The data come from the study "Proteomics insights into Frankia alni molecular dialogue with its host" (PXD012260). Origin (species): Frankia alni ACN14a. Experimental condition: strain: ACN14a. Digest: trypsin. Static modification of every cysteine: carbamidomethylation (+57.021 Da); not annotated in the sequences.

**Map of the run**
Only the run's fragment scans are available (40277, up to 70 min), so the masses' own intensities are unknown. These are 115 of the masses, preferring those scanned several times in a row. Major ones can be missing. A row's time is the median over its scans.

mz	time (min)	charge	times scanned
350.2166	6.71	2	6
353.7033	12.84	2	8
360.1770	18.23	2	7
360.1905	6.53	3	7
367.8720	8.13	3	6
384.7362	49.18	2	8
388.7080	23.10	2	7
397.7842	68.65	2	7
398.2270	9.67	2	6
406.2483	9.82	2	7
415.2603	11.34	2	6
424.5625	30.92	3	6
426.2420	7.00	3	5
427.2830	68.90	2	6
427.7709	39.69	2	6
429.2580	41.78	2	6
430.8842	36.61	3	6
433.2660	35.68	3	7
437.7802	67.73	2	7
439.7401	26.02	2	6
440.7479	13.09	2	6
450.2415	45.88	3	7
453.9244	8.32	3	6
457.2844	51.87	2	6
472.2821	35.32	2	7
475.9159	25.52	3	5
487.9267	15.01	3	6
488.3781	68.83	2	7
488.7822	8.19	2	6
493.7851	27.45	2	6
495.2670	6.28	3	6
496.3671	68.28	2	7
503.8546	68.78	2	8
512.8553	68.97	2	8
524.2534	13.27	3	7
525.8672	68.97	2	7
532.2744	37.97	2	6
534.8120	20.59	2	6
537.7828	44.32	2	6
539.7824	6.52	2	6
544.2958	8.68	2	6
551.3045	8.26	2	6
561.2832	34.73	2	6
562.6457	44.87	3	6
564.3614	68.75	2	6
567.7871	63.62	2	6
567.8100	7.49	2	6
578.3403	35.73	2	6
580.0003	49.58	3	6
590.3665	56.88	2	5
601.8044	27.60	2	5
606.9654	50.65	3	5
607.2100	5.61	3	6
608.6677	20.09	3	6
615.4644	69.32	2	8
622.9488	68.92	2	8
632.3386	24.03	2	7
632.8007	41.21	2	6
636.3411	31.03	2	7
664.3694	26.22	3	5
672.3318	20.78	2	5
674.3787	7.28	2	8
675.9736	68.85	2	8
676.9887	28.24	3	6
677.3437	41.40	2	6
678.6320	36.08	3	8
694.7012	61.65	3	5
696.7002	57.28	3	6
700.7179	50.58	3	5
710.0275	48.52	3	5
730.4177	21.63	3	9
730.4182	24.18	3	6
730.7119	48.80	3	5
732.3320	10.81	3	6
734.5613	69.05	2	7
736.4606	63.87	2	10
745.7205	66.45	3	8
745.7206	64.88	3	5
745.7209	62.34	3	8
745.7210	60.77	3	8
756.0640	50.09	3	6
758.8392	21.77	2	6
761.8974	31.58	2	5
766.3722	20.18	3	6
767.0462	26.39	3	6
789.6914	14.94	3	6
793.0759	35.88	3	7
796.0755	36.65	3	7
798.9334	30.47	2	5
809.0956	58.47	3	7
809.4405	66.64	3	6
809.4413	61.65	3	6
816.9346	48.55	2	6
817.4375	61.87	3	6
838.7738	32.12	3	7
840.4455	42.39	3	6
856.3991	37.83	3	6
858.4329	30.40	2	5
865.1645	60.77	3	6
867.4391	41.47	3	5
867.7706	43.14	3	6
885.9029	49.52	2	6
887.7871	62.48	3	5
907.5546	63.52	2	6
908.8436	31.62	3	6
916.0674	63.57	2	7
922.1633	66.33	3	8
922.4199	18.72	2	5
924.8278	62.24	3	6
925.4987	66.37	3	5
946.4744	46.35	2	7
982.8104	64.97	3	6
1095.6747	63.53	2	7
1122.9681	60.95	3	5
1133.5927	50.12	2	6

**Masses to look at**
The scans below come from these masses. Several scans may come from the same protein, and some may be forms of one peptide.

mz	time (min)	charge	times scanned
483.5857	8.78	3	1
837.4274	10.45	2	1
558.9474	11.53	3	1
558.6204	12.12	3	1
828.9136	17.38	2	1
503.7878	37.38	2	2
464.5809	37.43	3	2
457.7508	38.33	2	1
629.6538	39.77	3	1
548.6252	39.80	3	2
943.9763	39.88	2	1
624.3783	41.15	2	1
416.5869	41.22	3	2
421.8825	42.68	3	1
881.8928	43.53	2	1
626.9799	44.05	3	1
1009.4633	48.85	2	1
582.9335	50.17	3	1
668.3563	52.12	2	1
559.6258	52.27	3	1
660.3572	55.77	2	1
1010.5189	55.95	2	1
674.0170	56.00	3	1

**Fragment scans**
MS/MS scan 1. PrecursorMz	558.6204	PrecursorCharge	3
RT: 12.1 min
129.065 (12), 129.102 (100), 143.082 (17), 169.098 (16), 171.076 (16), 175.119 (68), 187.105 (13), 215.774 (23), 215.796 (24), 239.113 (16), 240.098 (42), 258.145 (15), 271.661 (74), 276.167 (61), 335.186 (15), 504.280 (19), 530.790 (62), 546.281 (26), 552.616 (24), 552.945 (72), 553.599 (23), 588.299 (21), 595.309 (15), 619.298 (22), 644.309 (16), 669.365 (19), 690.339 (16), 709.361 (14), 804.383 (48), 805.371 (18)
Sequence: QQLEDKKNADVETR - confident, 99%
Assignments: 175.119 [y1 +R], 276.167 [y2 +T], 504.280 [y4 +VE], 619.298 [y5 +D], 690.339 [y6 +A], 804.383 [y7 +N], 530.790 [y9(2+) +KK], 588.299 [y10(2+) +D], 709.361 [y12(2+) +LE], 644.309 [y11-NH3(2+)], 239.113 [b2-H2O], 240.098 [b2-NH3], 552.616 [precursor-H2O(3+)], 552.945 [precursor-NH3(3+)]

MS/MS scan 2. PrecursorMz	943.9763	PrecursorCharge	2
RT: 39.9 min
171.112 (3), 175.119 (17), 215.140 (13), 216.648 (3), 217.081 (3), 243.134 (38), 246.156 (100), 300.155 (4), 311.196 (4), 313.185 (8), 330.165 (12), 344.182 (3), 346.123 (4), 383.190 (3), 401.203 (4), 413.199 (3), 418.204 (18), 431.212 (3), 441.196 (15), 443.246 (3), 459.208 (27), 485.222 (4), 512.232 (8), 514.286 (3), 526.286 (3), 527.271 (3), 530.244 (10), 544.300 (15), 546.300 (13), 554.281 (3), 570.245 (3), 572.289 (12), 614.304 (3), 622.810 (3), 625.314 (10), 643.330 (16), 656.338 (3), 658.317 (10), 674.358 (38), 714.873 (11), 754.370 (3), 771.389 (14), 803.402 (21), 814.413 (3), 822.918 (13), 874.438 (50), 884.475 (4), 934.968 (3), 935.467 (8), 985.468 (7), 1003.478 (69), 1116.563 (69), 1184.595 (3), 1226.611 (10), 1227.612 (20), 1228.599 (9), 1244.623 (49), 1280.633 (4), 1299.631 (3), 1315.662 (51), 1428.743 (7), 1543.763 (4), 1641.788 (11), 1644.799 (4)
Sequence: LETDLAQLEAEGAKGDAR - confident, 99%
Assignments: 175.119 [y1 +R], 246.156 [y2 +A], 418.204 [y4 +GD], 546.300 [y5 +K], 674.358 [y7 +GA], 803.402 [y8 +E], 874.438 [y9 +A], 1003.478 [y10 +E], 1116.563 [y11 +L], 1244.623 [y12 +Q], 622.810 [y12(2+)], 1315.662 [y13 +A], 1428.743 [y14 +L], 714.873 [y14(2+)], 1543.763 [y15 +D], 822.918 [y16(2+) +T], 243.134 [b2 +LE], 344.182 [b3 +T], 459.208 [b4 +D], 572.289 [b5 +L], 643.330 [b6 +A], 771.389 [b7 +Q], 884.475 [b8 +L], 1641.788 [b16], 985.468 [y10-H2O], 1226.611 [y12-H2O], 614.304 [y12-NH3(2+)], 441.196 [b4-H2O], 554.281 [b5-H2O], 625.314 [b6-H2O], 215.140 [a2], 431.212 [a4], 544.300 [a5], 934.968 [precursor-H2O(2+)], 935.467 [precursor-NH3(2+)], 217.081 [int. TD], 300.155 [int. DLA], 313.185 [int. LAQ], 330.165 [int. TDL], 346.123 [int. ETD], 401.203 [int. TDLA]

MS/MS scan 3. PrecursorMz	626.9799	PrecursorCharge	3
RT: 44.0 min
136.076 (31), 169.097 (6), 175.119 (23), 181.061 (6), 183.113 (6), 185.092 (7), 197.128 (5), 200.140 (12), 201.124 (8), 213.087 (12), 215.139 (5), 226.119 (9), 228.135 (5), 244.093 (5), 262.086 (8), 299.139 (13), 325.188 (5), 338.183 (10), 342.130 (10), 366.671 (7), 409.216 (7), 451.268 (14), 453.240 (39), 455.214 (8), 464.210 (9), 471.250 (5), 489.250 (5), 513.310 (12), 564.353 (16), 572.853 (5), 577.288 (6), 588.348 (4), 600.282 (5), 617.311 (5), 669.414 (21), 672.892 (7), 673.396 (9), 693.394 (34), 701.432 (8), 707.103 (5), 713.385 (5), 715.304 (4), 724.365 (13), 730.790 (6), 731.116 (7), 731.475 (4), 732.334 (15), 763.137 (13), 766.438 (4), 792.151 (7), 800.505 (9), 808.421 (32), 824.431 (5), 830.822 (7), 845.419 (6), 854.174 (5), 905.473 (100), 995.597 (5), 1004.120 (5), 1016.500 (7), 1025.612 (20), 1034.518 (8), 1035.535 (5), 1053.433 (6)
Sequence: NM(ox)KVQDLEPDELLYR - confident, 99%
Assignments: 175.119 [y1 +R], 338.183 [y2 +Y], 451.268 [y3 +L], 564.353 [y4 +L], 693.394 [y5 +E], 808.421 [y6 +D], 905.473 [y7 +P], 453.240 [y7(2+)], 1034.518 [y8 +E], 262.086 [b2 +NM(ox)], 489.250 [b4 +KV], 617.311 [b5 +Q], 732.334 [b6 +D], 366.671 [b6(2+)], 845.419 [b7 +L], 1016.500 [y8-H2O], 600.282 [b5-NH3], 715.304 [b6-NH3], 185.092 [int. PD-CO], 200.140 [int. VQ-CO], 213.087 [int. PD], 228.135 [int. VQ], 244.093 [int. QD], 342.130 [int. EPD], 455.214 [int. DLEP], 136.076 [imm. Y]

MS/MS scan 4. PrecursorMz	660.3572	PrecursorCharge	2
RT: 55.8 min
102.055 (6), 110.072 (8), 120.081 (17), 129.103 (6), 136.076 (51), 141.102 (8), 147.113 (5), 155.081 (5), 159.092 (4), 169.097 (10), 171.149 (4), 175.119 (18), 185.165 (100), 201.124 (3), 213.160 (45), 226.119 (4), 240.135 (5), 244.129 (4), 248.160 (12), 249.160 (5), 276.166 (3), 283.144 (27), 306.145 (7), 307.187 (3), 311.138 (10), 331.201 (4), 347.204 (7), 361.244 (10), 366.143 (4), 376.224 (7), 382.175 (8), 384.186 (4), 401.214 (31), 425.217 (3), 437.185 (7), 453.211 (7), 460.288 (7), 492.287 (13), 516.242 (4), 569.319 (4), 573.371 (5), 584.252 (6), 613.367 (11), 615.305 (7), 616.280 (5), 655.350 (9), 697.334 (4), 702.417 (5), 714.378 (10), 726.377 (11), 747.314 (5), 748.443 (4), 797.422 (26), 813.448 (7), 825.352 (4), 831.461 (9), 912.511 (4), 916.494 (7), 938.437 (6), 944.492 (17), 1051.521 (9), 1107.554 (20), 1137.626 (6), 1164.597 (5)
Sequence: VIYFAAYMITK - confident, 99%
Assignments: 147.113 [y1 +K], 248.160 [y2 +T], 361.244 [y3 +I], 492.287 [y4 +M], 655.350 [y5 +Y], 797.422 [y7 +AA], 944.492 [y8 +F], 1107.554 [y9 +Y], 213.160 [b2 +VI], 376.224 [b3 +Y], 129.103 [y1-H2O], 185.165 [a2], 283.144 [int. YF-CO], 306.145 [int. AAY], 311.138 [int. YF], 382.175 [int. YFA], 437.185 [int. AAYM], 453.211 [int. YFAA], 120.081 [imm. F], 136.076 [imm. Y]

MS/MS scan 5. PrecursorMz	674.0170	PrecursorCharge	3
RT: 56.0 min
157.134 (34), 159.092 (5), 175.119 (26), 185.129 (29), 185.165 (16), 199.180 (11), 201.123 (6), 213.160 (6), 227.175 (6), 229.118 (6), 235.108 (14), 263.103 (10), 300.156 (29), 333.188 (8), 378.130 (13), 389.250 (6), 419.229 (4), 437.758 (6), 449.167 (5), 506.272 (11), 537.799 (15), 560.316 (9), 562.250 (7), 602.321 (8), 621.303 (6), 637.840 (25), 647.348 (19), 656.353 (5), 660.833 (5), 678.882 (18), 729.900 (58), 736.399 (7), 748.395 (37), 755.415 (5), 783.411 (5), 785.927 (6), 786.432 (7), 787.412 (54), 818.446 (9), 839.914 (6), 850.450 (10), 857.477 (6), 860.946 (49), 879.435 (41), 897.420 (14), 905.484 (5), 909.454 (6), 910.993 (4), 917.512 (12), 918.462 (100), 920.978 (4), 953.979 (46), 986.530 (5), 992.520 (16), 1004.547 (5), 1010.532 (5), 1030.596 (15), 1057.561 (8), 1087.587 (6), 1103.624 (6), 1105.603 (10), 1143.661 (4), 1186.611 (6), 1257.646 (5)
Sequence: LADFDLAAEAESLRETIR - confident, 99%
Assignments: 175.119 [y1 +R], 389.250 [y3 +TI], 437.758 [y7(2+)], 537.799 [y9(2+) +AE], 602.321 [y10(2+) +E], 637.840 [y11(2+) +A], 729.900 [y13(2+) +LA], 787.412 [y14(2+) +D], 860.946 [y15(2+) +F], 918.462 [y16(2+) +D], 953.979 [y17(2+) +A], 185.129 [b2 +LA], 300.156 [b3 +D], 562.250 [b5 +FD], 857.477 [y7-NH3], 986.530 [y8-NH3], 1057.561 [y9-NH3], 1186.611 [y10-NH3], 1257.646 [y11-NH3], 909.454 [y16-H2O(2+)], 157.134 [a2], 201.123 [int. SL], 229.118 [int. DL], 235.108 [int. DF-CO], 263.103 [int. DF], 378.130 [int. DFD], 449.167 [int. ADFD]
Probable second peptide in the scan: LVDFKNTVLIMTSNLGTR (3+, m/z 674.71): 213.160 [b2], 333.188 [y3], 560.316 [y5], 647.348 [y6], 748.395 [y7], 818.446 [b7], 879.435 [y8], 917.512 [b8], 992.520 [y9], 1030.596 [b9], 1105.603 [y10]

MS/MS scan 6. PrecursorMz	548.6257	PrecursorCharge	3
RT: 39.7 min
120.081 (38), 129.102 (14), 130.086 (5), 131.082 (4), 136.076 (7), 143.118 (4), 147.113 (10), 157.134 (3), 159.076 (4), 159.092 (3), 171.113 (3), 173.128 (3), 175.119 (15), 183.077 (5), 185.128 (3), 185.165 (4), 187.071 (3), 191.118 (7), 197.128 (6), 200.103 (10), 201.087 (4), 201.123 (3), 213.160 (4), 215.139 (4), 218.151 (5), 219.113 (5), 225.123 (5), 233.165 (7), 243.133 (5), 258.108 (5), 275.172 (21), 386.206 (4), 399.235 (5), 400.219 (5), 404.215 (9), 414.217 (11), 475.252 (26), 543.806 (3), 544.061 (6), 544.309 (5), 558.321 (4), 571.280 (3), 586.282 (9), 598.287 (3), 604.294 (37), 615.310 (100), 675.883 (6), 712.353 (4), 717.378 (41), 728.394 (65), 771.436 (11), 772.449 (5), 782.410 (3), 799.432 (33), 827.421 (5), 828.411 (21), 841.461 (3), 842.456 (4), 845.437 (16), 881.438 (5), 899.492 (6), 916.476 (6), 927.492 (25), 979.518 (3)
Sequence: RLETDLAQLEAEGAK - confident, 99%
Assignments: 147.113 [y1 +K], 218.151 [y2 +A], 275.172 [y3 +G], 404.215 [y4 +E], 475.252 [y5 +A], 604.294 [y6 +E], 717.378 [y7 +L], 845.437 [y8 +Q], 916.476 [y9 +A], 399.235 [b3 +RLE], 615.310 [b5 +TD], 728.394 [b6 +L], 799.432 [b7 +A], 400.219 [b7(2+)], 927.492 [b8 +Q], 129.102 [y1-H2O], 130.086 [y1-NH3], 201.123 [y2-NH3], 386.206 [y4-H2O], 586.282 [y6-H2O], 827.421 [y8-H2O], 828.411 [y8-NH3], 414.217 [y8-H2O(2+)], 191.118 [b3-H2O(2+)], 598.287 [b5-NH3], 782.410 [b7-NH3], 771.436 [a7], 899.492 [a8], 157.134 [int. LA-CO], 159.076 [int. EG-CO], 183.077 [int. EA-H2O], 185.128 [int. LA], 187.071 [int. EG], 200.103 [int. AQ], 201.087 [int. EA], 215.139 [int. LE-CO], 225.123 [int. LE-H2O], 243.133 [int. LE], 258.108 [int. AEG]

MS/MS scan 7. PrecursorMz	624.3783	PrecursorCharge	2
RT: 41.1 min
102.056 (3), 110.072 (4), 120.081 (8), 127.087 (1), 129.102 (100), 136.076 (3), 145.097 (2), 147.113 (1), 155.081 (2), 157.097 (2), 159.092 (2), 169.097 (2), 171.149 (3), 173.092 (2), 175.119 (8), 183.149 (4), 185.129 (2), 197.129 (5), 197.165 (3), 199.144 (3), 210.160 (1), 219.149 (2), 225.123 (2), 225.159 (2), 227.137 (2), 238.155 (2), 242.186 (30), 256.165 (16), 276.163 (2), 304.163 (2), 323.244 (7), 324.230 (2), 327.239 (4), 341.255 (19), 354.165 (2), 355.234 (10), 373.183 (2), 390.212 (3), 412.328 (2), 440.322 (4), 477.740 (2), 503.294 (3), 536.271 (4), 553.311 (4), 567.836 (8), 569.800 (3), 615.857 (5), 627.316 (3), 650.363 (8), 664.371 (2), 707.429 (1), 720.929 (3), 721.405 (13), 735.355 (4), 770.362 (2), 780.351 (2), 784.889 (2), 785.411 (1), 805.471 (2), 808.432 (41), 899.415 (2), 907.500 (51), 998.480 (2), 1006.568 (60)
Sequence: LKVVSAFLNTR - confident, 99%
Assignments: 175.119 [y1 +R], 276.163 [y2 +T], 390.212 [y3 +N], 503.294 [y4 +L], 650.363 [y5 +F], 721.405 [y6 +A], 808.432 [y7 +S], 907.500 [y8 +V], 1006.568 [y9 +V], 567.836 [y10(2+) +K], 242.186 [b2 +LK], 341.255 [b3 +V], 440.322 [b4 +V], 373.183 [y3-NH3], 225.159 [b2-NH3], 323.244 [b3-H2O], 324.230 [b3-NH3], 412.328 [a4], 171.149 [int. VV-CO], 199.144 [int. VV], 327.239 [int. KVV], 120.081 [imm. F]

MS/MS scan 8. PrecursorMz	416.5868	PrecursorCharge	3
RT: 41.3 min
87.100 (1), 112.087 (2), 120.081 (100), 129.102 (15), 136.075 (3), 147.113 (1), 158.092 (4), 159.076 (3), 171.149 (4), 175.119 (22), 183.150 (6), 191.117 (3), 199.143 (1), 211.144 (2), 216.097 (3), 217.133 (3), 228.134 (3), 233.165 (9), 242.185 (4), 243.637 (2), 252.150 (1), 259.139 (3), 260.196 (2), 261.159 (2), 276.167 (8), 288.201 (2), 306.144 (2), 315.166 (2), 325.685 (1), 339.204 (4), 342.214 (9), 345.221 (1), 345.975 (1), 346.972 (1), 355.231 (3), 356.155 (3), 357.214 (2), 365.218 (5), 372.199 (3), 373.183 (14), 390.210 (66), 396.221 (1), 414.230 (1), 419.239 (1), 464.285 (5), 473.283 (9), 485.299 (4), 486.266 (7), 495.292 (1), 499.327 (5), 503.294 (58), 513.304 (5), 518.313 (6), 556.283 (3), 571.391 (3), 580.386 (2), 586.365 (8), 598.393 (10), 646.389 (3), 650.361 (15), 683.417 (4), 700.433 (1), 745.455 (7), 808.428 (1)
Same neutral mass as scan 7, at another charge and at about the same time. The peaks in common include scan 7's b2, y1, y2, y3, y4, y5 and y7.
Sequence: LKVVSAFLNTR - confident, 98%
Assignments: 175.119 [y1 +R], 276.167 [y2 +T], 390.210 [y3 +N], 503.294 [y4 +L], 252.150 [y4(2+)], 650.361 [y5 +F], 325.685 [y5(2+)], 808.428 [y7 +SA], 242.185 [b2 +LK], 598.393 [b6], 745.455 [b7 +F], 158.092 [y1-NH3], 259.139 [y2-NH3], 372.199 [y3-H2O], 373.183 [y3-NH3], 486.266 [y4-NH3], 243.637 [y4-NH3(2+)], 580.386 [b6-H2O], 159.076 [int. SA], 171.149 [int. VV-CO], 199.143 [int. VV], 216.097 [int. NT], 228.134 [int. LN], 233.165 [int. FL-CO], 261.159 [int. FL], 306.144 [int. SAF], 357.214 [int. VVSA], 112.087 [imm. R-NH3], 120.081 [imm. F]

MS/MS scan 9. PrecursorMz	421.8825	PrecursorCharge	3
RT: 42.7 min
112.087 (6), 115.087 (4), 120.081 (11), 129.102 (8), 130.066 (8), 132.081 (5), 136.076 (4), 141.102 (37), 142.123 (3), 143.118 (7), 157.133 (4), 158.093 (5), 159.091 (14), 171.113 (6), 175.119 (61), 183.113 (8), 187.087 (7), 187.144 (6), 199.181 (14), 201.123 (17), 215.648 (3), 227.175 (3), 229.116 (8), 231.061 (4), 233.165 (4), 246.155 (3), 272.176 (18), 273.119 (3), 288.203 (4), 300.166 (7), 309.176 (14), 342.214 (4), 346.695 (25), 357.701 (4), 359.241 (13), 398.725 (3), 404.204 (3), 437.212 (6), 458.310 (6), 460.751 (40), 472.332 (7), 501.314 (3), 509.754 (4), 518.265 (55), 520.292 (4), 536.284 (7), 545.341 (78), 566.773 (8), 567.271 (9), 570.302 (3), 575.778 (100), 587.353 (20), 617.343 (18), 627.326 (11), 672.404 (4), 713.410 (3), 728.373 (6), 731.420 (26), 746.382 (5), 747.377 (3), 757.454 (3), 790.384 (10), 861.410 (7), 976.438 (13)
Sequence: IDDLDRVFDR - confident, 99%
Assignments: 175.119 [y1 +R], 437.212 [y3 +FD], 536.284 [y4 +V], 346.695 [y5(2+) +R], 404.204 [y6(2+) +D], 460.751 [y7(2+) +L], 518.265 [y8(2+) +D], 575.778 [y9(2+) +D], 229.116 [b2 +ID], 158.093 [y1-NH3], 273.119 [y2-NH3], 790.384 [y6-NH3], 509.754 [y8-NH3(2+)], 566.773 [y9-H2O(2+)], 567.271 [y9-NH3(2+)], 201.123 [a2], 231.061 [int. DD], 112.087 [imm. R-NH3], 120.081 [imm. F]
Probable second peptide in the scan: IWSVIAR (2+, m/z 422.76): 246.155 [y2], 359.241 [y3], 458.310 [y4], 545.341 [y5], 731.420 [y6]

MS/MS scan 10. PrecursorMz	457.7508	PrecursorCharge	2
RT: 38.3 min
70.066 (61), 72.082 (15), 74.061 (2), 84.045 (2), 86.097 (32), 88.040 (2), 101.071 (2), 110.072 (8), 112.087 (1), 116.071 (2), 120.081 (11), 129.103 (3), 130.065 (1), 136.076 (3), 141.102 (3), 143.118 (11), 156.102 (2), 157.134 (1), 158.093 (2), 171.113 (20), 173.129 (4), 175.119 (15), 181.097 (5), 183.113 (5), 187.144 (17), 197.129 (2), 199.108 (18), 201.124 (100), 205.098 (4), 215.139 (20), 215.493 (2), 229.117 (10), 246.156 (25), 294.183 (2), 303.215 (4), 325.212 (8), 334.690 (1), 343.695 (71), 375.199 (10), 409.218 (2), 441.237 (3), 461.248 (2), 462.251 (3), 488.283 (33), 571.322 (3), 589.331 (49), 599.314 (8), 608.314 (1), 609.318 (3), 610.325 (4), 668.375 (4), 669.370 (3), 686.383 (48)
Sequence: DLPTLEAR - confident, 99%
Assignments: 175.119 [y1 +R], 246.156 [y2 +A], 375.199 [y3 +E], 488.283 [y4 +L], 589.331 [y5 +T], 686.383 [y6 +P], 343.695 [y6(2+)], 229.117 [b2 +DL], 158.093 [y1-NH3], 571.322 [y5-H2O], 668.375 [y6-H2O], 334.690 [y6-H2O(2+)], 88.040 [a1], 201.124 [a2], 171.113 [int. PT-CO], 181.097 [int. PT-H2O], 187.144 [int. TL-CO], 197.129 [int. TL-H2O], 199.108 [int. PT], 215.139 [int. TL], 441.237 [int. PTLE], 70.066 [imm. P], 74.061 [imm. T], 84.045 [imm. E-H2O], 86.097 [imm. L/I], 112.087 [imm. R-NH3]

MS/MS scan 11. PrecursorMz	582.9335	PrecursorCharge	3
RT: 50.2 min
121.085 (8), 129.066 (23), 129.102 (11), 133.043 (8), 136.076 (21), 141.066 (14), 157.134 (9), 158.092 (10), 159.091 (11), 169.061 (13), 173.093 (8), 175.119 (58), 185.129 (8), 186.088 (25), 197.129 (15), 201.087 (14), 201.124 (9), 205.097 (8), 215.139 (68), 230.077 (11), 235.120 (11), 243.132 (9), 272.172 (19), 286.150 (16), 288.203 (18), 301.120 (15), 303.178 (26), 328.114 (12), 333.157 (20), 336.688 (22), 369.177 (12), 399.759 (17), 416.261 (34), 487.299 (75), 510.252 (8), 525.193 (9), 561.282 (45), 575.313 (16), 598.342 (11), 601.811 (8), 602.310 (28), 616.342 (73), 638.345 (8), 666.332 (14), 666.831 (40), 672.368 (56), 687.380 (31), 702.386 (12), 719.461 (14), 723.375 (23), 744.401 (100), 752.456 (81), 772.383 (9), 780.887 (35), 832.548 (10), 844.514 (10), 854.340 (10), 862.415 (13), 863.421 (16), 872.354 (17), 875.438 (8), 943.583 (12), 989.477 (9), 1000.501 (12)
Sequence: FGQYFDGGMGAEALQR - confident, 99%
Assignments: 175.119 [y1 +R], 303.178 [y2 +Q], 416.261 [y3 +L], 487.299 [y4 +A], 616.342 [y5 +E], 687.380 [y6 +A], 744.401 [y7 +G], 875.438 [y8 +M], 989.477 [y10 +GG], 205.097 [b2 +FG], 333.157 [b3 +Q], 872.354 [b8], 158.092 [y1-NH3], 286.150 [y2-NH3], 854.340 [b8-H2O], 230.077 [int. DGG], 136.076 [imm. Y]

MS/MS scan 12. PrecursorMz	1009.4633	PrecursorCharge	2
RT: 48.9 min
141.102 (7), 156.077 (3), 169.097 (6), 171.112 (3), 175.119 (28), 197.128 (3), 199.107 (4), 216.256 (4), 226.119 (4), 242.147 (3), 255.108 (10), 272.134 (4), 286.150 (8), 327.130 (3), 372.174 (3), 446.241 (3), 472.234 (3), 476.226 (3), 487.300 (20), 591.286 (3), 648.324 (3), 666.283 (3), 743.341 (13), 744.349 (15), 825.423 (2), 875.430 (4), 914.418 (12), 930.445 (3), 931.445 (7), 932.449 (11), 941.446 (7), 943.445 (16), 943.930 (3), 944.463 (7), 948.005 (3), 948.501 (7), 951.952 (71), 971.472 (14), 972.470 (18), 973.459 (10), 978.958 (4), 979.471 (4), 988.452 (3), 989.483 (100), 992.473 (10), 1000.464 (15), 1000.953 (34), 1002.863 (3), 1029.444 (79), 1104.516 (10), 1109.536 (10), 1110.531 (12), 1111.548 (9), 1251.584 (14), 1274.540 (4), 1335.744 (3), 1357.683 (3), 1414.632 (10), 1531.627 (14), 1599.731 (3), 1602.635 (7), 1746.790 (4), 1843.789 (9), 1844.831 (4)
Relative to scan 11, the neutral mass is about 271.13 Da heavier. Recurring here: scan 11's y1, y4, y8 and y10. Shifted by that mass: scan 11's b2 to 476.226 (b4 here).
Sequence: DRFGQYFDGGMGAEALQR - confident, 99%
Assignments: 175.119 [y1 +R], 487.300 [y4 +ALQ], 875.430 [y8], 932.449 [y9 +G], 989.483 [y10 +G], 1104.516 [y11 +D], 1251.584 [y12 +F], 1414.632 [y13 +Y], 1599.731 [y15 +GQ], 1746.790 [y16 +F], 951.952 [y17(2+) +R], 272.134 [b2 +DR], 476.226 [b4 +FG], 914.418 [b7 +QYF], 1029.444 [b8 +D], 1274.540 [b11 +GGM], 666.283 [b12(2+) +G], 1531.627 [b14 +AE], 1602.635 [b15 +A], 1843.789 [b17 +LQ], 286.150 [y2-NH3], 971.472 [y10-H2O], 972.470 [y10-NH3], 943.445 [y17-NH3(2+)], 255.108 [b2-NH3], 1000.464 [precursor-H2O(2+)], 1000.953 [precursor-NH3(2+)]

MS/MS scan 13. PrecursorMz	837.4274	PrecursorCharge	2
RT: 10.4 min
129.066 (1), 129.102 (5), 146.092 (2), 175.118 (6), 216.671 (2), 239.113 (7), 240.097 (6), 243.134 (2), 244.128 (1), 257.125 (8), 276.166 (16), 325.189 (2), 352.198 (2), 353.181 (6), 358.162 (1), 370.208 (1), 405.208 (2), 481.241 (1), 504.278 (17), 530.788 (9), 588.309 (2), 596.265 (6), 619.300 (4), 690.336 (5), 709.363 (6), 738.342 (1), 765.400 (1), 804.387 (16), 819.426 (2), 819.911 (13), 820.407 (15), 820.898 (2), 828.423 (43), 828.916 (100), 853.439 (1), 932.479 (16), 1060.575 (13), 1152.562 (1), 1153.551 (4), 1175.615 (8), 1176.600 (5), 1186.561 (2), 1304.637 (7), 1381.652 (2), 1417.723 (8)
The same neutral mass as scan 1, at another charge, but 2 min earlier. Shared peaks include scan 1's y2, y4, y5, y6, y7, y9(2+), y10(2+) and y12(2+).
Sequence: QQLEDKKNADVETR - confident, 99%
Assignments: 175.118 [y1 +R], 276.166 [y2 +T], 405.208 [y3 +E], 504.278 [y4 +V], 619.300 [y5 +D], 690.336 [y6 +A], 804.387 [y7 +N], 932.479 [y8 +K], 1060.575 [y9 +K], 530.788 [y9(2+)], 1175.615 [y10 +D], 588.309 [y10(2+)], 1304.637 [y11 +E], 1417.723 [y12 +L], 709.363 [y12(2+)], 257.125 [b2 +QQ], 370.208 [b3 +L], 239.113 [b2-H2O], 240.097 [b2-NH3], 352.198 [b3-H2O], 353.181 [b3-NH3], 481.241 [b4-H2O], 596.265 [b5-H2O], 853.439 [b7-NH3], 1152.562 [b10-H2O], 1153.551 [b10-NH3], 1381.652 [b12-NH3], 828.423 [precursor-H2O(2+)], 828.916 [precursor-NH3(2+)], 243.134 [int. LE], 244.128 [int. DK], 358.162 [int. LED]

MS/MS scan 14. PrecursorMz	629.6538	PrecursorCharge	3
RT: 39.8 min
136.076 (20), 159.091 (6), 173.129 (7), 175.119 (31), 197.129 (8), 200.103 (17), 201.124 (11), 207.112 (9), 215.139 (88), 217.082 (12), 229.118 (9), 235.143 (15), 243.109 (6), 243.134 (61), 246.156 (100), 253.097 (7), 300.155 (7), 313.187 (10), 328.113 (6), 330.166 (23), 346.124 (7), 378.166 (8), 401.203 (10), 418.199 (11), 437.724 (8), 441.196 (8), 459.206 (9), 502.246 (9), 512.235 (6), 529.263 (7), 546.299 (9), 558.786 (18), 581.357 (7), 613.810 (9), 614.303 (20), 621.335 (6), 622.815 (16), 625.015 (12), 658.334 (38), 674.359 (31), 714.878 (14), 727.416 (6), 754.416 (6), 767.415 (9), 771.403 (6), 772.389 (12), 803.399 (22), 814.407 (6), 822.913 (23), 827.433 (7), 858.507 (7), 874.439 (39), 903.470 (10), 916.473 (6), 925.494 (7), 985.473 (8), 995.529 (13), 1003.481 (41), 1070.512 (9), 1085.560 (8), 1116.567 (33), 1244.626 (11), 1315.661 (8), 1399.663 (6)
The same neutral mass as scan 2, in a different charge state and at about the same time. Shared peaks include that scan's y9, y10, y11, y12, y12(2+), y13, y14(2+) and y16(2+).
Sequence: LETDLAQLEAEGAKGDAR - confident, 99%
Assignments: 175.119 [y1 +R], 246.156 [y2 +A], 546.299 [y5 +KGD], 674.359 [y7 +GA], 803.399 [y8 +E], 874.439 [y9 +A], 437.724 [y9(2+)], 1003.481 [y10 +E], 502.246 [y10(2+)], 1116.567 [y11 +L], 558.786 [y11(2+)], 1244.626 [y12 +Q], 622.815 [y12(2+)], 1315.661 [y13 +A], 658.334 [y13(2+)], 714.878 [y14(2+) +L], 772.389 [y15(2+) +D], 822.913 [y16(2+) +T], 243.134 [b2 +LE], 459.206 [b4 +TD], 985.473 [y10-H2O], 613.810 [y12-H2O(2+)], 614.303 [y12-NH3(2+)], 814.407 [y16-NH3(2+)], 441.196 [b4-H2O], 215.139 [a2], 200.103 [int. AQ], 201.124 [int. DL-CO], 217.082 [int. TD], 229.118 [int. DL], 300.155 [int. DLA], 313.187 [int. LAQ], 328.113 [int. ETD-H2O], 330.166 [int. TDL], 346.124 [int. ETD], 401.203 [int. TDLA]

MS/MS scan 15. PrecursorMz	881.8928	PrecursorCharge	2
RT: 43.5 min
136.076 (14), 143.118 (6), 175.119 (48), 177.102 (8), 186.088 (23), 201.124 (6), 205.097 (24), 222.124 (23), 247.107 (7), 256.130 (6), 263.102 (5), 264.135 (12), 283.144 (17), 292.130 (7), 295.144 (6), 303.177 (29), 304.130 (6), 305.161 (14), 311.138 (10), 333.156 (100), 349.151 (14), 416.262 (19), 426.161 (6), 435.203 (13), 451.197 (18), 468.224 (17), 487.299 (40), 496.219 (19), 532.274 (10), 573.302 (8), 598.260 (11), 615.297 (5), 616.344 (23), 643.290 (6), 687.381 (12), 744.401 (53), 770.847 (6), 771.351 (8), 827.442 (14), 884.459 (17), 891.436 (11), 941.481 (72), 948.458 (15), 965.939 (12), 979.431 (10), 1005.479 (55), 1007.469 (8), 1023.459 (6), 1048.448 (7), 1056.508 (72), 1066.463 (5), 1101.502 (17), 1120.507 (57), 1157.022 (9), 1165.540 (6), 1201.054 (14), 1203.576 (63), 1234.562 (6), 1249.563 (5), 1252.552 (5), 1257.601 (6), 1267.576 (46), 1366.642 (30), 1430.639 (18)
Against scan 11, the neutral mass is about 15.99 Da heavier. Shared peaks include scan 11's b3, y1, y2, y3, y4, y5, y6 and y7. Moved by the same mass: scan 11's y8 to 891.436, y10 to 1005.479.
Sequence: FGQYFDGGM(ox)GAEALQR - confident, 99%
Assignments: 175.119 [y1 +R], 303.177 [y2 +Q], 416.262 [y3 +L], 487.299 [y4 +A], 616.344 [y5 +E], 687.381 [y6 +A], 744.401 [y7 +G], 891.436 [y8 +M(ox)], 948.458 [y9 +G], 1005.479 [y10 +G], 1120.507 [y11 +D], 1267.576 [y12 +F], 1430.639 [y13 +Y], 205.097 [b2 +FG], 333.156 [b3 +Q], 496.219 [b4 +Y], 643.290 [b5 +F], 827.442 [y8-CH4SO], 884.459 [y9-CH4SO], 941.481 [y10-CH4SO], 1056.508 [y11-CH4SO], 1203.576 [y12-CH4SO], 1249.563 [y12-H2O], 1366.642 [y13-CH4SO], 770.847 [y14-H2O(2+)], 177.102 [a2], 305.161 [a3], 468.224 [a4], 615.297 [a5], 186.088 [int. GQ], 263.102 [int. FD], 264.135 [int. QY-CO], 283.144 [int. YF-CO], 292.130 [int. QY], 311.138 [int. YF], 349.151 [int. GQY], 136.076 [imm. Y], 771.351 [y14-H2O(2+) 13C]

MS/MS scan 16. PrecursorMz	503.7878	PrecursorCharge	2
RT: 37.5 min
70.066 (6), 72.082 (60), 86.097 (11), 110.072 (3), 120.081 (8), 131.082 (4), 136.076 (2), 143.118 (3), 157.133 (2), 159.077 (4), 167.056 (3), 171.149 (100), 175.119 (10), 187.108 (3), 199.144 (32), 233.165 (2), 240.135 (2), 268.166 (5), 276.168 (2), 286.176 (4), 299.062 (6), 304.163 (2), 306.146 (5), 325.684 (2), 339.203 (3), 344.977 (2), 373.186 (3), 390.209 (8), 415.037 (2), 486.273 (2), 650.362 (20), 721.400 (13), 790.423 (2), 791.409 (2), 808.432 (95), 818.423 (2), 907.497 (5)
Compared with scan 8, this peptide measures about 241.18 Da lighter. The peaks in common include that scan's y1, y2, y3, y5, y5(2+) and y7.
Sequence: VVSAFLNTR - confident, 99%
Assignments: 175.119 [y1 +R], 276.168 [y2 +T], 390.209 [y3 +N], 650.362 [y5 +FL], 325.684 [y5(2+)], 721.400 [y6 +A], 808.432 [y7 +S], 907.497 [y8 +V], 199.144 [b2 +VV], 286.176 [b3 +S], 373.186 [y3-NH3], 790.423 [y7-H2O], 791.409 [y7-NH3], 268.166 [b3-H2O], 339.203 [b4-H2O], 486.273 [b5-H2O], 171.149 [a2], 131.082 [int. SA-CO], 159.077 [int. SA], 187.108 [int. VS], 306.146 [int. SAF], 72.082 [imm. V], 86.097 [imm. L/I], 120.081 [imm. F]

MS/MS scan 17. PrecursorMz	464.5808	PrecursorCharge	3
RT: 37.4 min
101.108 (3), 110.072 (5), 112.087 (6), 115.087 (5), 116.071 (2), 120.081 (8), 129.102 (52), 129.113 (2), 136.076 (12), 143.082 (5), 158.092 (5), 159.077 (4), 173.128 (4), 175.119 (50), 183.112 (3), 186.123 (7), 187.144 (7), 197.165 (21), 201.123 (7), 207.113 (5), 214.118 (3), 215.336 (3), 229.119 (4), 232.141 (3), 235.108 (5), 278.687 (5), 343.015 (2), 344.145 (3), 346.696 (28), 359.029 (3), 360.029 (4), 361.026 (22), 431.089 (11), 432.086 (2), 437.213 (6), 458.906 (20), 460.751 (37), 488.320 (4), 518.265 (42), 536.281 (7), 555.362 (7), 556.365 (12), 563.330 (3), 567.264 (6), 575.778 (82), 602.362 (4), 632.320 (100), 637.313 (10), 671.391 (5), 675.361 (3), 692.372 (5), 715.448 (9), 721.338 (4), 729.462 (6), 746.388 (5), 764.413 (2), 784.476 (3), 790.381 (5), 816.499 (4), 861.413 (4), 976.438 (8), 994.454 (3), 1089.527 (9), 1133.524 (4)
Relative to scan 9, this peptide measures about 128.09 Da heavier. Recurring here: scan 9's y1, y3, y4, y5(2+), y7(2+), y8(2+) and y9(2+).
Sequence: KIDDLDRVFDR - confident, 99%
Assignments: 175.119 [y1 +R], 437.213 [y3 +FD], 536.281 [y4 +V], 346.696 [y5(2+) +R], 460.751 [y7(2+) +LD], 518.265 [y8(2+) +D], 575.778 [y9(2+) +D], 632.320 [y10(2+) +I], 158.092 [y1-NH3], 675.361 [y5-NH3], 790.381 [y6-NH3], 1133.524 [y9-NH3], 567.264 [y9-NH3(2+)], 101.108 [a1], 458.906 [precursor-NH3(3+)], 201.123 [int. ID-CO], 229.119 [int. ID], 344.145 [int. IDD], 112.087 [imm. R-NH3], 120.081 [imm. F], 129.113 [imm. R]

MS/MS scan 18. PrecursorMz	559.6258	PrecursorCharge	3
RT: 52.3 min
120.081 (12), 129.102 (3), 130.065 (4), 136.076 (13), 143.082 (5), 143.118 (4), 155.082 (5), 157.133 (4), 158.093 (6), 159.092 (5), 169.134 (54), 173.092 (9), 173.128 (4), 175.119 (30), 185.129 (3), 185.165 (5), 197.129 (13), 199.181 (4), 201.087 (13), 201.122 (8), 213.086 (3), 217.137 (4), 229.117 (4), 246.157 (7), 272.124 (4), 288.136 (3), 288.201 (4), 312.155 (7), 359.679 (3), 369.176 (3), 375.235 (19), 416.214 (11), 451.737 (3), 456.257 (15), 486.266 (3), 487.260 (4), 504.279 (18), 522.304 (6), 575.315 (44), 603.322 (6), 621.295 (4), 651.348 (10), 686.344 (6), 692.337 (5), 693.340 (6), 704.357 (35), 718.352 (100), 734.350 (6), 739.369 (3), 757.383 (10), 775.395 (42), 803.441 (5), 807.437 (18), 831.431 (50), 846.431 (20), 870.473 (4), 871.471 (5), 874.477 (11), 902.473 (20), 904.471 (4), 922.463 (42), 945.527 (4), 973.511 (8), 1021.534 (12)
Sequence: RLADFDLAAEAESLR - confident, 99%
Assignments: 175.119 [y1 +R], 288.201 [y2 +L], 375.235 [y3 +S], 504.279 [y4 +E], 575.315 [y5 +A], 704.357 [y6 +E], 775.395 [y7 +A], 846.431 [y8 +A], 456.257 [b4], 603.322 [b5 +F], 718.352 [b6 +D], 359.679 [b6(2+)], 831.431 [b7 +L], 902.473 [b8 +A], 451.737 [b8(2+)], 973.511 [b9 +A], 487.260 [b9(2+)], 158.093 [y1-NH3], 486.266 [y4-H2O], 686.344 [y6-H2O], 757.383 [y7-H2O], 803.441 [a7], 874.477 [a8], 143.082 [int. AA], 157.133 [int. LA-CO], 173.092 [int. AE-CO], 173.128 [int. SL-CO], 185.129 [int. LA], 201.087 [int. AE], 201.122 [int. SL], 229.117 [int. DL], 272.124 [int. AAE], 120.081 [imm. F]

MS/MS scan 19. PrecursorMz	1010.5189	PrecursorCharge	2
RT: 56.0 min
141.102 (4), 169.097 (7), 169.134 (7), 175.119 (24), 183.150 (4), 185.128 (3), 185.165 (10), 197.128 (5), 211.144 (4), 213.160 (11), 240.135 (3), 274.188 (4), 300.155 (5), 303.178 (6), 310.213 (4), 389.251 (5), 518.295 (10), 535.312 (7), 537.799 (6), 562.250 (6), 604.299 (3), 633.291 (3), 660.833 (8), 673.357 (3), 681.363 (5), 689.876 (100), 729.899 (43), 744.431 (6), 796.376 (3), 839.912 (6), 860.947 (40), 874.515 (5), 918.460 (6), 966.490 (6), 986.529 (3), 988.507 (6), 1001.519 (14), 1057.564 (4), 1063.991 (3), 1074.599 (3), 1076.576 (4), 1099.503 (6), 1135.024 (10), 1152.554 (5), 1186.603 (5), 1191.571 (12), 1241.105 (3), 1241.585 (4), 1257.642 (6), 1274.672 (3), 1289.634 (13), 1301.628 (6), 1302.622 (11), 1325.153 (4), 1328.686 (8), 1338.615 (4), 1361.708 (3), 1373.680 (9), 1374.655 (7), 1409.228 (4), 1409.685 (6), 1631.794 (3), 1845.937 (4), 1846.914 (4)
The same neutral mass as scan 5, at another charge and at about the same time. The peaks in common include that scan's b3, b5, y1, y3, y9(2+), y13(2+), y15(2+) and y16(2+).
Sequence: LADFDLAAEAESLRETIR - confident, 99%
Assignments: 175.119 [y1 +R], 389.251 [y3 +TI], 518.295 [y4 +E], 874.515 [y7 +SLR], 1074.599 [y9 +AE], 537.799 [y9(2+)], 1274.672 [y11 +AE], 673.357 [y12(2+) +A], 729.899 [y13(2+) +L], 860.947 [y15(2+) +FD], 918.460 [y16(2+) +D], 185.128 [b2 +LA], 300.155 [b3 +D], 562.250 [b5 +FD], 1631.794 [b15], 1845.937 [b17 +TI], 986.529 [y8-NH3], 1057.564 [y9-NH3], 1186.603 [y10-NH3], 1257.642 [y11-NH3], 1328.686 [y12-NH3], 1001.519 [precursor-H2O(2+)]

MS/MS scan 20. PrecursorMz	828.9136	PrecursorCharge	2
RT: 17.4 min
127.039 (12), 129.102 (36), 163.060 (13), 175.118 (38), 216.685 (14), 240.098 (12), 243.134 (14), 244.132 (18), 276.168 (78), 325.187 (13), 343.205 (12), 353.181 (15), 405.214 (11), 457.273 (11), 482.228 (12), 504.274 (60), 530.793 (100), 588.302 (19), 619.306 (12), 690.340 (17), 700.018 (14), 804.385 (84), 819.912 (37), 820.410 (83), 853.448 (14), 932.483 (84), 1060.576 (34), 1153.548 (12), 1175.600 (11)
Compared with scan 1, this peptide measures about 17.03 Da lighter. Recurring here: scan 1's y1, y2, y4, y5, y6, y7, y9(2+) and y10(2+).
Sequence: (pyro)-QQLEDKKNADVETR - confident, 99%
Assignments: 175.118 [y1 +R], 276.168 [y2 +T], 405.214 [y3 +E], 504.274 [y4 +V], 619.306 [y5 +D], 690.340 [y6 +A], 804.385 [y7 +N], 932.483 [y8 +K], 1060.576 [y9 +K], 530.793 [y9(2+)], 1175.600 [y10 +D], 588.302 [y10(2+)], 240.098 [b2 +(pyro)-QQ], 353.181 [b3 +L], 482.228 [b4 +E], 853.448 [b7 +DKK], 1153.548 [b10 +NAD], 325.187 [a3], 819.912 [precursor-H2O(2+)], 820.410 [precursor-NH3(2+)], 243.134 [int. LE], 244.132 [int. DK]

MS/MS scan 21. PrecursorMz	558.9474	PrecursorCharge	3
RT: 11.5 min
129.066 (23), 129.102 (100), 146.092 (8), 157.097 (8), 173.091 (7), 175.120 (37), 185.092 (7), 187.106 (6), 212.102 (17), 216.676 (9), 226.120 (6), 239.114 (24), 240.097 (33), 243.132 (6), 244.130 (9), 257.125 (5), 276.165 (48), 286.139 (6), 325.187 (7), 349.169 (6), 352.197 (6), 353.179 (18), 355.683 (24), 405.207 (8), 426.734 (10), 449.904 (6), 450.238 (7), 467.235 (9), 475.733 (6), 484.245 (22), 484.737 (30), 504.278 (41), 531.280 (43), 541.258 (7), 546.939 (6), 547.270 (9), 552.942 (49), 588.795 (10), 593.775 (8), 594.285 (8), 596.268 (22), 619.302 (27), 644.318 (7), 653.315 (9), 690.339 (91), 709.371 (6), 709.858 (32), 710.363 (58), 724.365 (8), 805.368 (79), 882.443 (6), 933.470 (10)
Compared with scan 13, this peptide measures about 0.98 Da heavier. Shared peaks include that scan's b2, y1, y2, y3, y4, y5 and y6. Shifted by that mass, divided by the ion's charge: that scan's y7 to 805.368, y8 to 933.470, y9(2+) to 531.280, y10(2+) to 588.795, y12(2+) to 709.858.
Sequence: QQLEDKKN(deam)ADVETR - confident, 99%
Assignments: 175.120 [y1 +R], 276.165 [y2 +T], 405.207 [y3 +E], 504.278 [y4 +V], 619.302 [y5 +D], 690.339 [y6 +A], 805.368 [y7 +N(deam)], 933.470 [y8 +K], 467.235 [y8(2+)], 531.280 [y9(2+) +K], 588.795 [y10(2+) +D], 653.315 [y11(2+) +E], 709.858 [y12(2+) +L], 257.125 [b2 +QQ], 244.130 [y4-NH3(2+)], 644.318 [y11-H2O(2+)], 239.114 [b2-H2O], 240.097 [b2-NH3], 352.197 [b3-H2O], 353.179 [b3-NH3], 596.268 [b5-H2O], 724.365 [b6-H2O], 426.734 [b7-H2O(2+)], 484.245 [b8-H2O(2+)], 484.737 [b8-NH3(2+)], 552.942 [precursor-H2O(3+)], 243.132 [int. LE], 286.139 [int. ADV]

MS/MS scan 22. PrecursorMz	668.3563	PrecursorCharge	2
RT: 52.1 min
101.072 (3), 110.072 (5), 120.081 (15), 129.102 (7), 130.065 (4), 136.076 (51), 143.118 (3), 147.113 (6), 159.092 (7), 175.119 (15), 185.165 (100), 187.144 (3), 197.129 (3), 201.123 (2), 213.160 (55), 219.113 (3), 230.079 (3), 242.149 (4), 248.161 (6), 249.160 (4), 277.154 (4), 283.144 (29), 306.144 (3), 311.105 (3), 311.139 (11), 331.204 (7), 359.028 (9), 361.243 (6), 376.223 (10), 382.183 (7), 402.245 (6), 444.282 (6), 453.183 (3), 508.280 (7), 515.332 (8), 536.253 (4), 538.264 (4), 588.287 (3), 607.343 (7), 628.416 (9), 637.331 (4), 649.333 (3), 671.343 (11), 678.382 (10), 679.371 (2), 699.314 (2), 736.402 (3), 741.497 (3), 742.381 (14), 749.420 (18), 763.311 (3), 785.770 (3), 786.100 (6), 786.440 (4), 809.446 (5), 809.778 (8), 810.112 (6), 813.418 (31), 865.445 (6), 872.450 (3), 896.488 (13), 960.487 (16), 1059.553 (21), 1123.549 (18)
Compared with scan 4, the neutral mass is about 16.00 Da heavier. Recurring here: scan 4's b2, b3, y1, y2 and y3. Shifted by that mass: that scan's y4 to 508.280, y5 to 671.343, y7 to 813.418, y8 to 960.487, y9 to 1123.549.
Sequence: VIYFAAYM(ox)ITK - confident, 99%
Assignments: 147.113 [y1 +K], 248.161 [y2 +T], 361.243 [y3 +I], 508.280 [y4 +M(ox)], 671.343 [y5 +Y], 742.381 [y6 +A], 813.418 [y7 +A], 960.487 [y8 +F], 1123.549 [y9 +Y], 213.160 [b2 +VI], 376.223 [b3 +Y], 129.102 [y1-H2O], 444.282 [y4-CH4SO], 607.343 [y5-CH4SO], 678.382 [y6-CH4SO], 749.420 [y7-CH4SO], 896.488 [y8-CH4SO], 1059.553 [y9-CH4SO], 185.165 [a2], 219.113 [int. FA], 249.160 [int. IY-CO], 277.154 [int. IY], 283.144 [int. YF-CO], 306.144 [int. AAY], 311.105 [int. YM(ox)], 311.139 [int. YF], 453.183 [int. AAYM(ox)], 120.081 [imm. F], 136.076 [imm. Y]

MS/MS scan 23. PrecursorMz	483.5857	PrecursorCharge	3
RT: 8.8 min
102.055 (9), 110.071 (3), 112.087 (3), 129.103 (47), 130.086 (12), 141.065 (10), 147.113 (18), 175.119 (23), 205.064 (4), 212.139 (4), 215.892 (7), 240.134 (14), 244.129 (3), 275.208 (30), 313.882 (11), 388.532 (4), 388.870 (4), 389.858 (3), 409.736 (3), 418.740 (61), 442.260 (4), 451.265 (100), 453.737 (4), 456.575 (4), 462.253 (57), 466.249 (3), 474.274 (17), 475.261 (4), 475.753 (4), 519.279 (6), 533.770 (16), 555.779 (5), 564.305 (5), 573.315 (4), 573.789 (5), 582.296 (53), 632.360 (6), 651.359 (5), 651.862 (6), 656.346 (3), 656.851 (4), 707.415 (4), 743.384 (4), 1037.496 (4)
Sequence: M(ox)GVEKQQLEDKK - confident, 98%
Assignments: 147.113 [y1 +K], 275.208 [y2 +K], 519.279 [y4 +ED], 632.360 [y5 +L], 573.315 [y9(2+)], 651.359 [y11(2+) +GV], 205.064 [b2 +M(ox)G], 129.103 [y1-H2O], 130.086 [y1-NH3], 743.384 [y6-NH3], 564.305 [y9-H2O(2+)], 141.065 [b2-CH4SO], 240.134 [b3-CH4SO], 462.253 [precursor-CH4SO(3+)], 102.055 [imm. E], 651.862 [y11(2+) 13C]

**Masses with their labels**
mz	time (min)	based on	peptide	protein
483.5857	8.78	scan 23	M(ox)GVEKQQLEDKK	rpoC
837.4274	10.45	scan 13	QQLEDKKNADVETR	rpoC
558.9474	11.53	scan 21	QQLEDKKN(deam)ADVETR	rpoC
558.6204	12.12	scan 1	QQLEDKKNADVETR	rpoC
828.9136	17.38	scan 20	(pyro)-QQLEDKKNADVETR	rpoC
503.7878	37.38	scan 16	VVSAFLNTR	rpoC
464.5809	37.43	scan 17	KIDDLDRVFDR	rpoC
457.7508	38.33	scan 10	DLPTLEAR	rpoC
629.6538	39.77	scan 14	LETDLAQLEAEGAKGDAR	rpoC
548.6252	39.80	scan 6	RLETDLAQLEAEGAK	rpoC
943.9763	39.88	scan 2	LETDLAQLEAEGAKGDAR	rpoC
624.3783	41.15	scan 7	LKVVSAFLNTR	rpoC
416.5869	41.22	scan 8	LKVVSAFLNTR	rpoC
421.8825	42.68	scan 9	IDDLDRVFDR	rpoC
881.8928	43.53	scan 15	FGQYFDGGM(ox)GAEALQR	rpoC
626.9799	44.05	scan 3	NM(ox)KVQDLEPDELLYR	rpoC
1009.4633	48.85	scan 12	DRFGQYFDGGMGAEALQR	rpoC
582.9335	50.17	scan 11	FGQYFDGGMGAEALQR	rpoC
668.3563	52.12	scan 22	VIYFAAYM(ox)ITK	rpoC
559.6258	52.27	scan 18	RLADFDLAAEAESLR	rpoC
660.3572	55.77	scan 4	VIYFAAYMITK	rpoC
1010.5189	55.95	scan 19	LADFDLAAEAESLRETIR	rpoC
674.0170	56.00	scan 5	LADFDLAAEAESLRETIR	rpoC

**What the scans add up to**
- Scans 1, 2, 3, 4, 5, 6, 7, 8, 9, 10, 11, 12, 13, 14, 15, 16, 17, 18, 19, 20, 21, 22 and 23: 15 peptides of DNA-directed RNA polymerase subunit beta' (rpoC, Q0RRS9). These scans cover residues 128-138, 147-173, 176-194, 215-225, 228-242, 246-282 and 296-306 of its 1296 residues.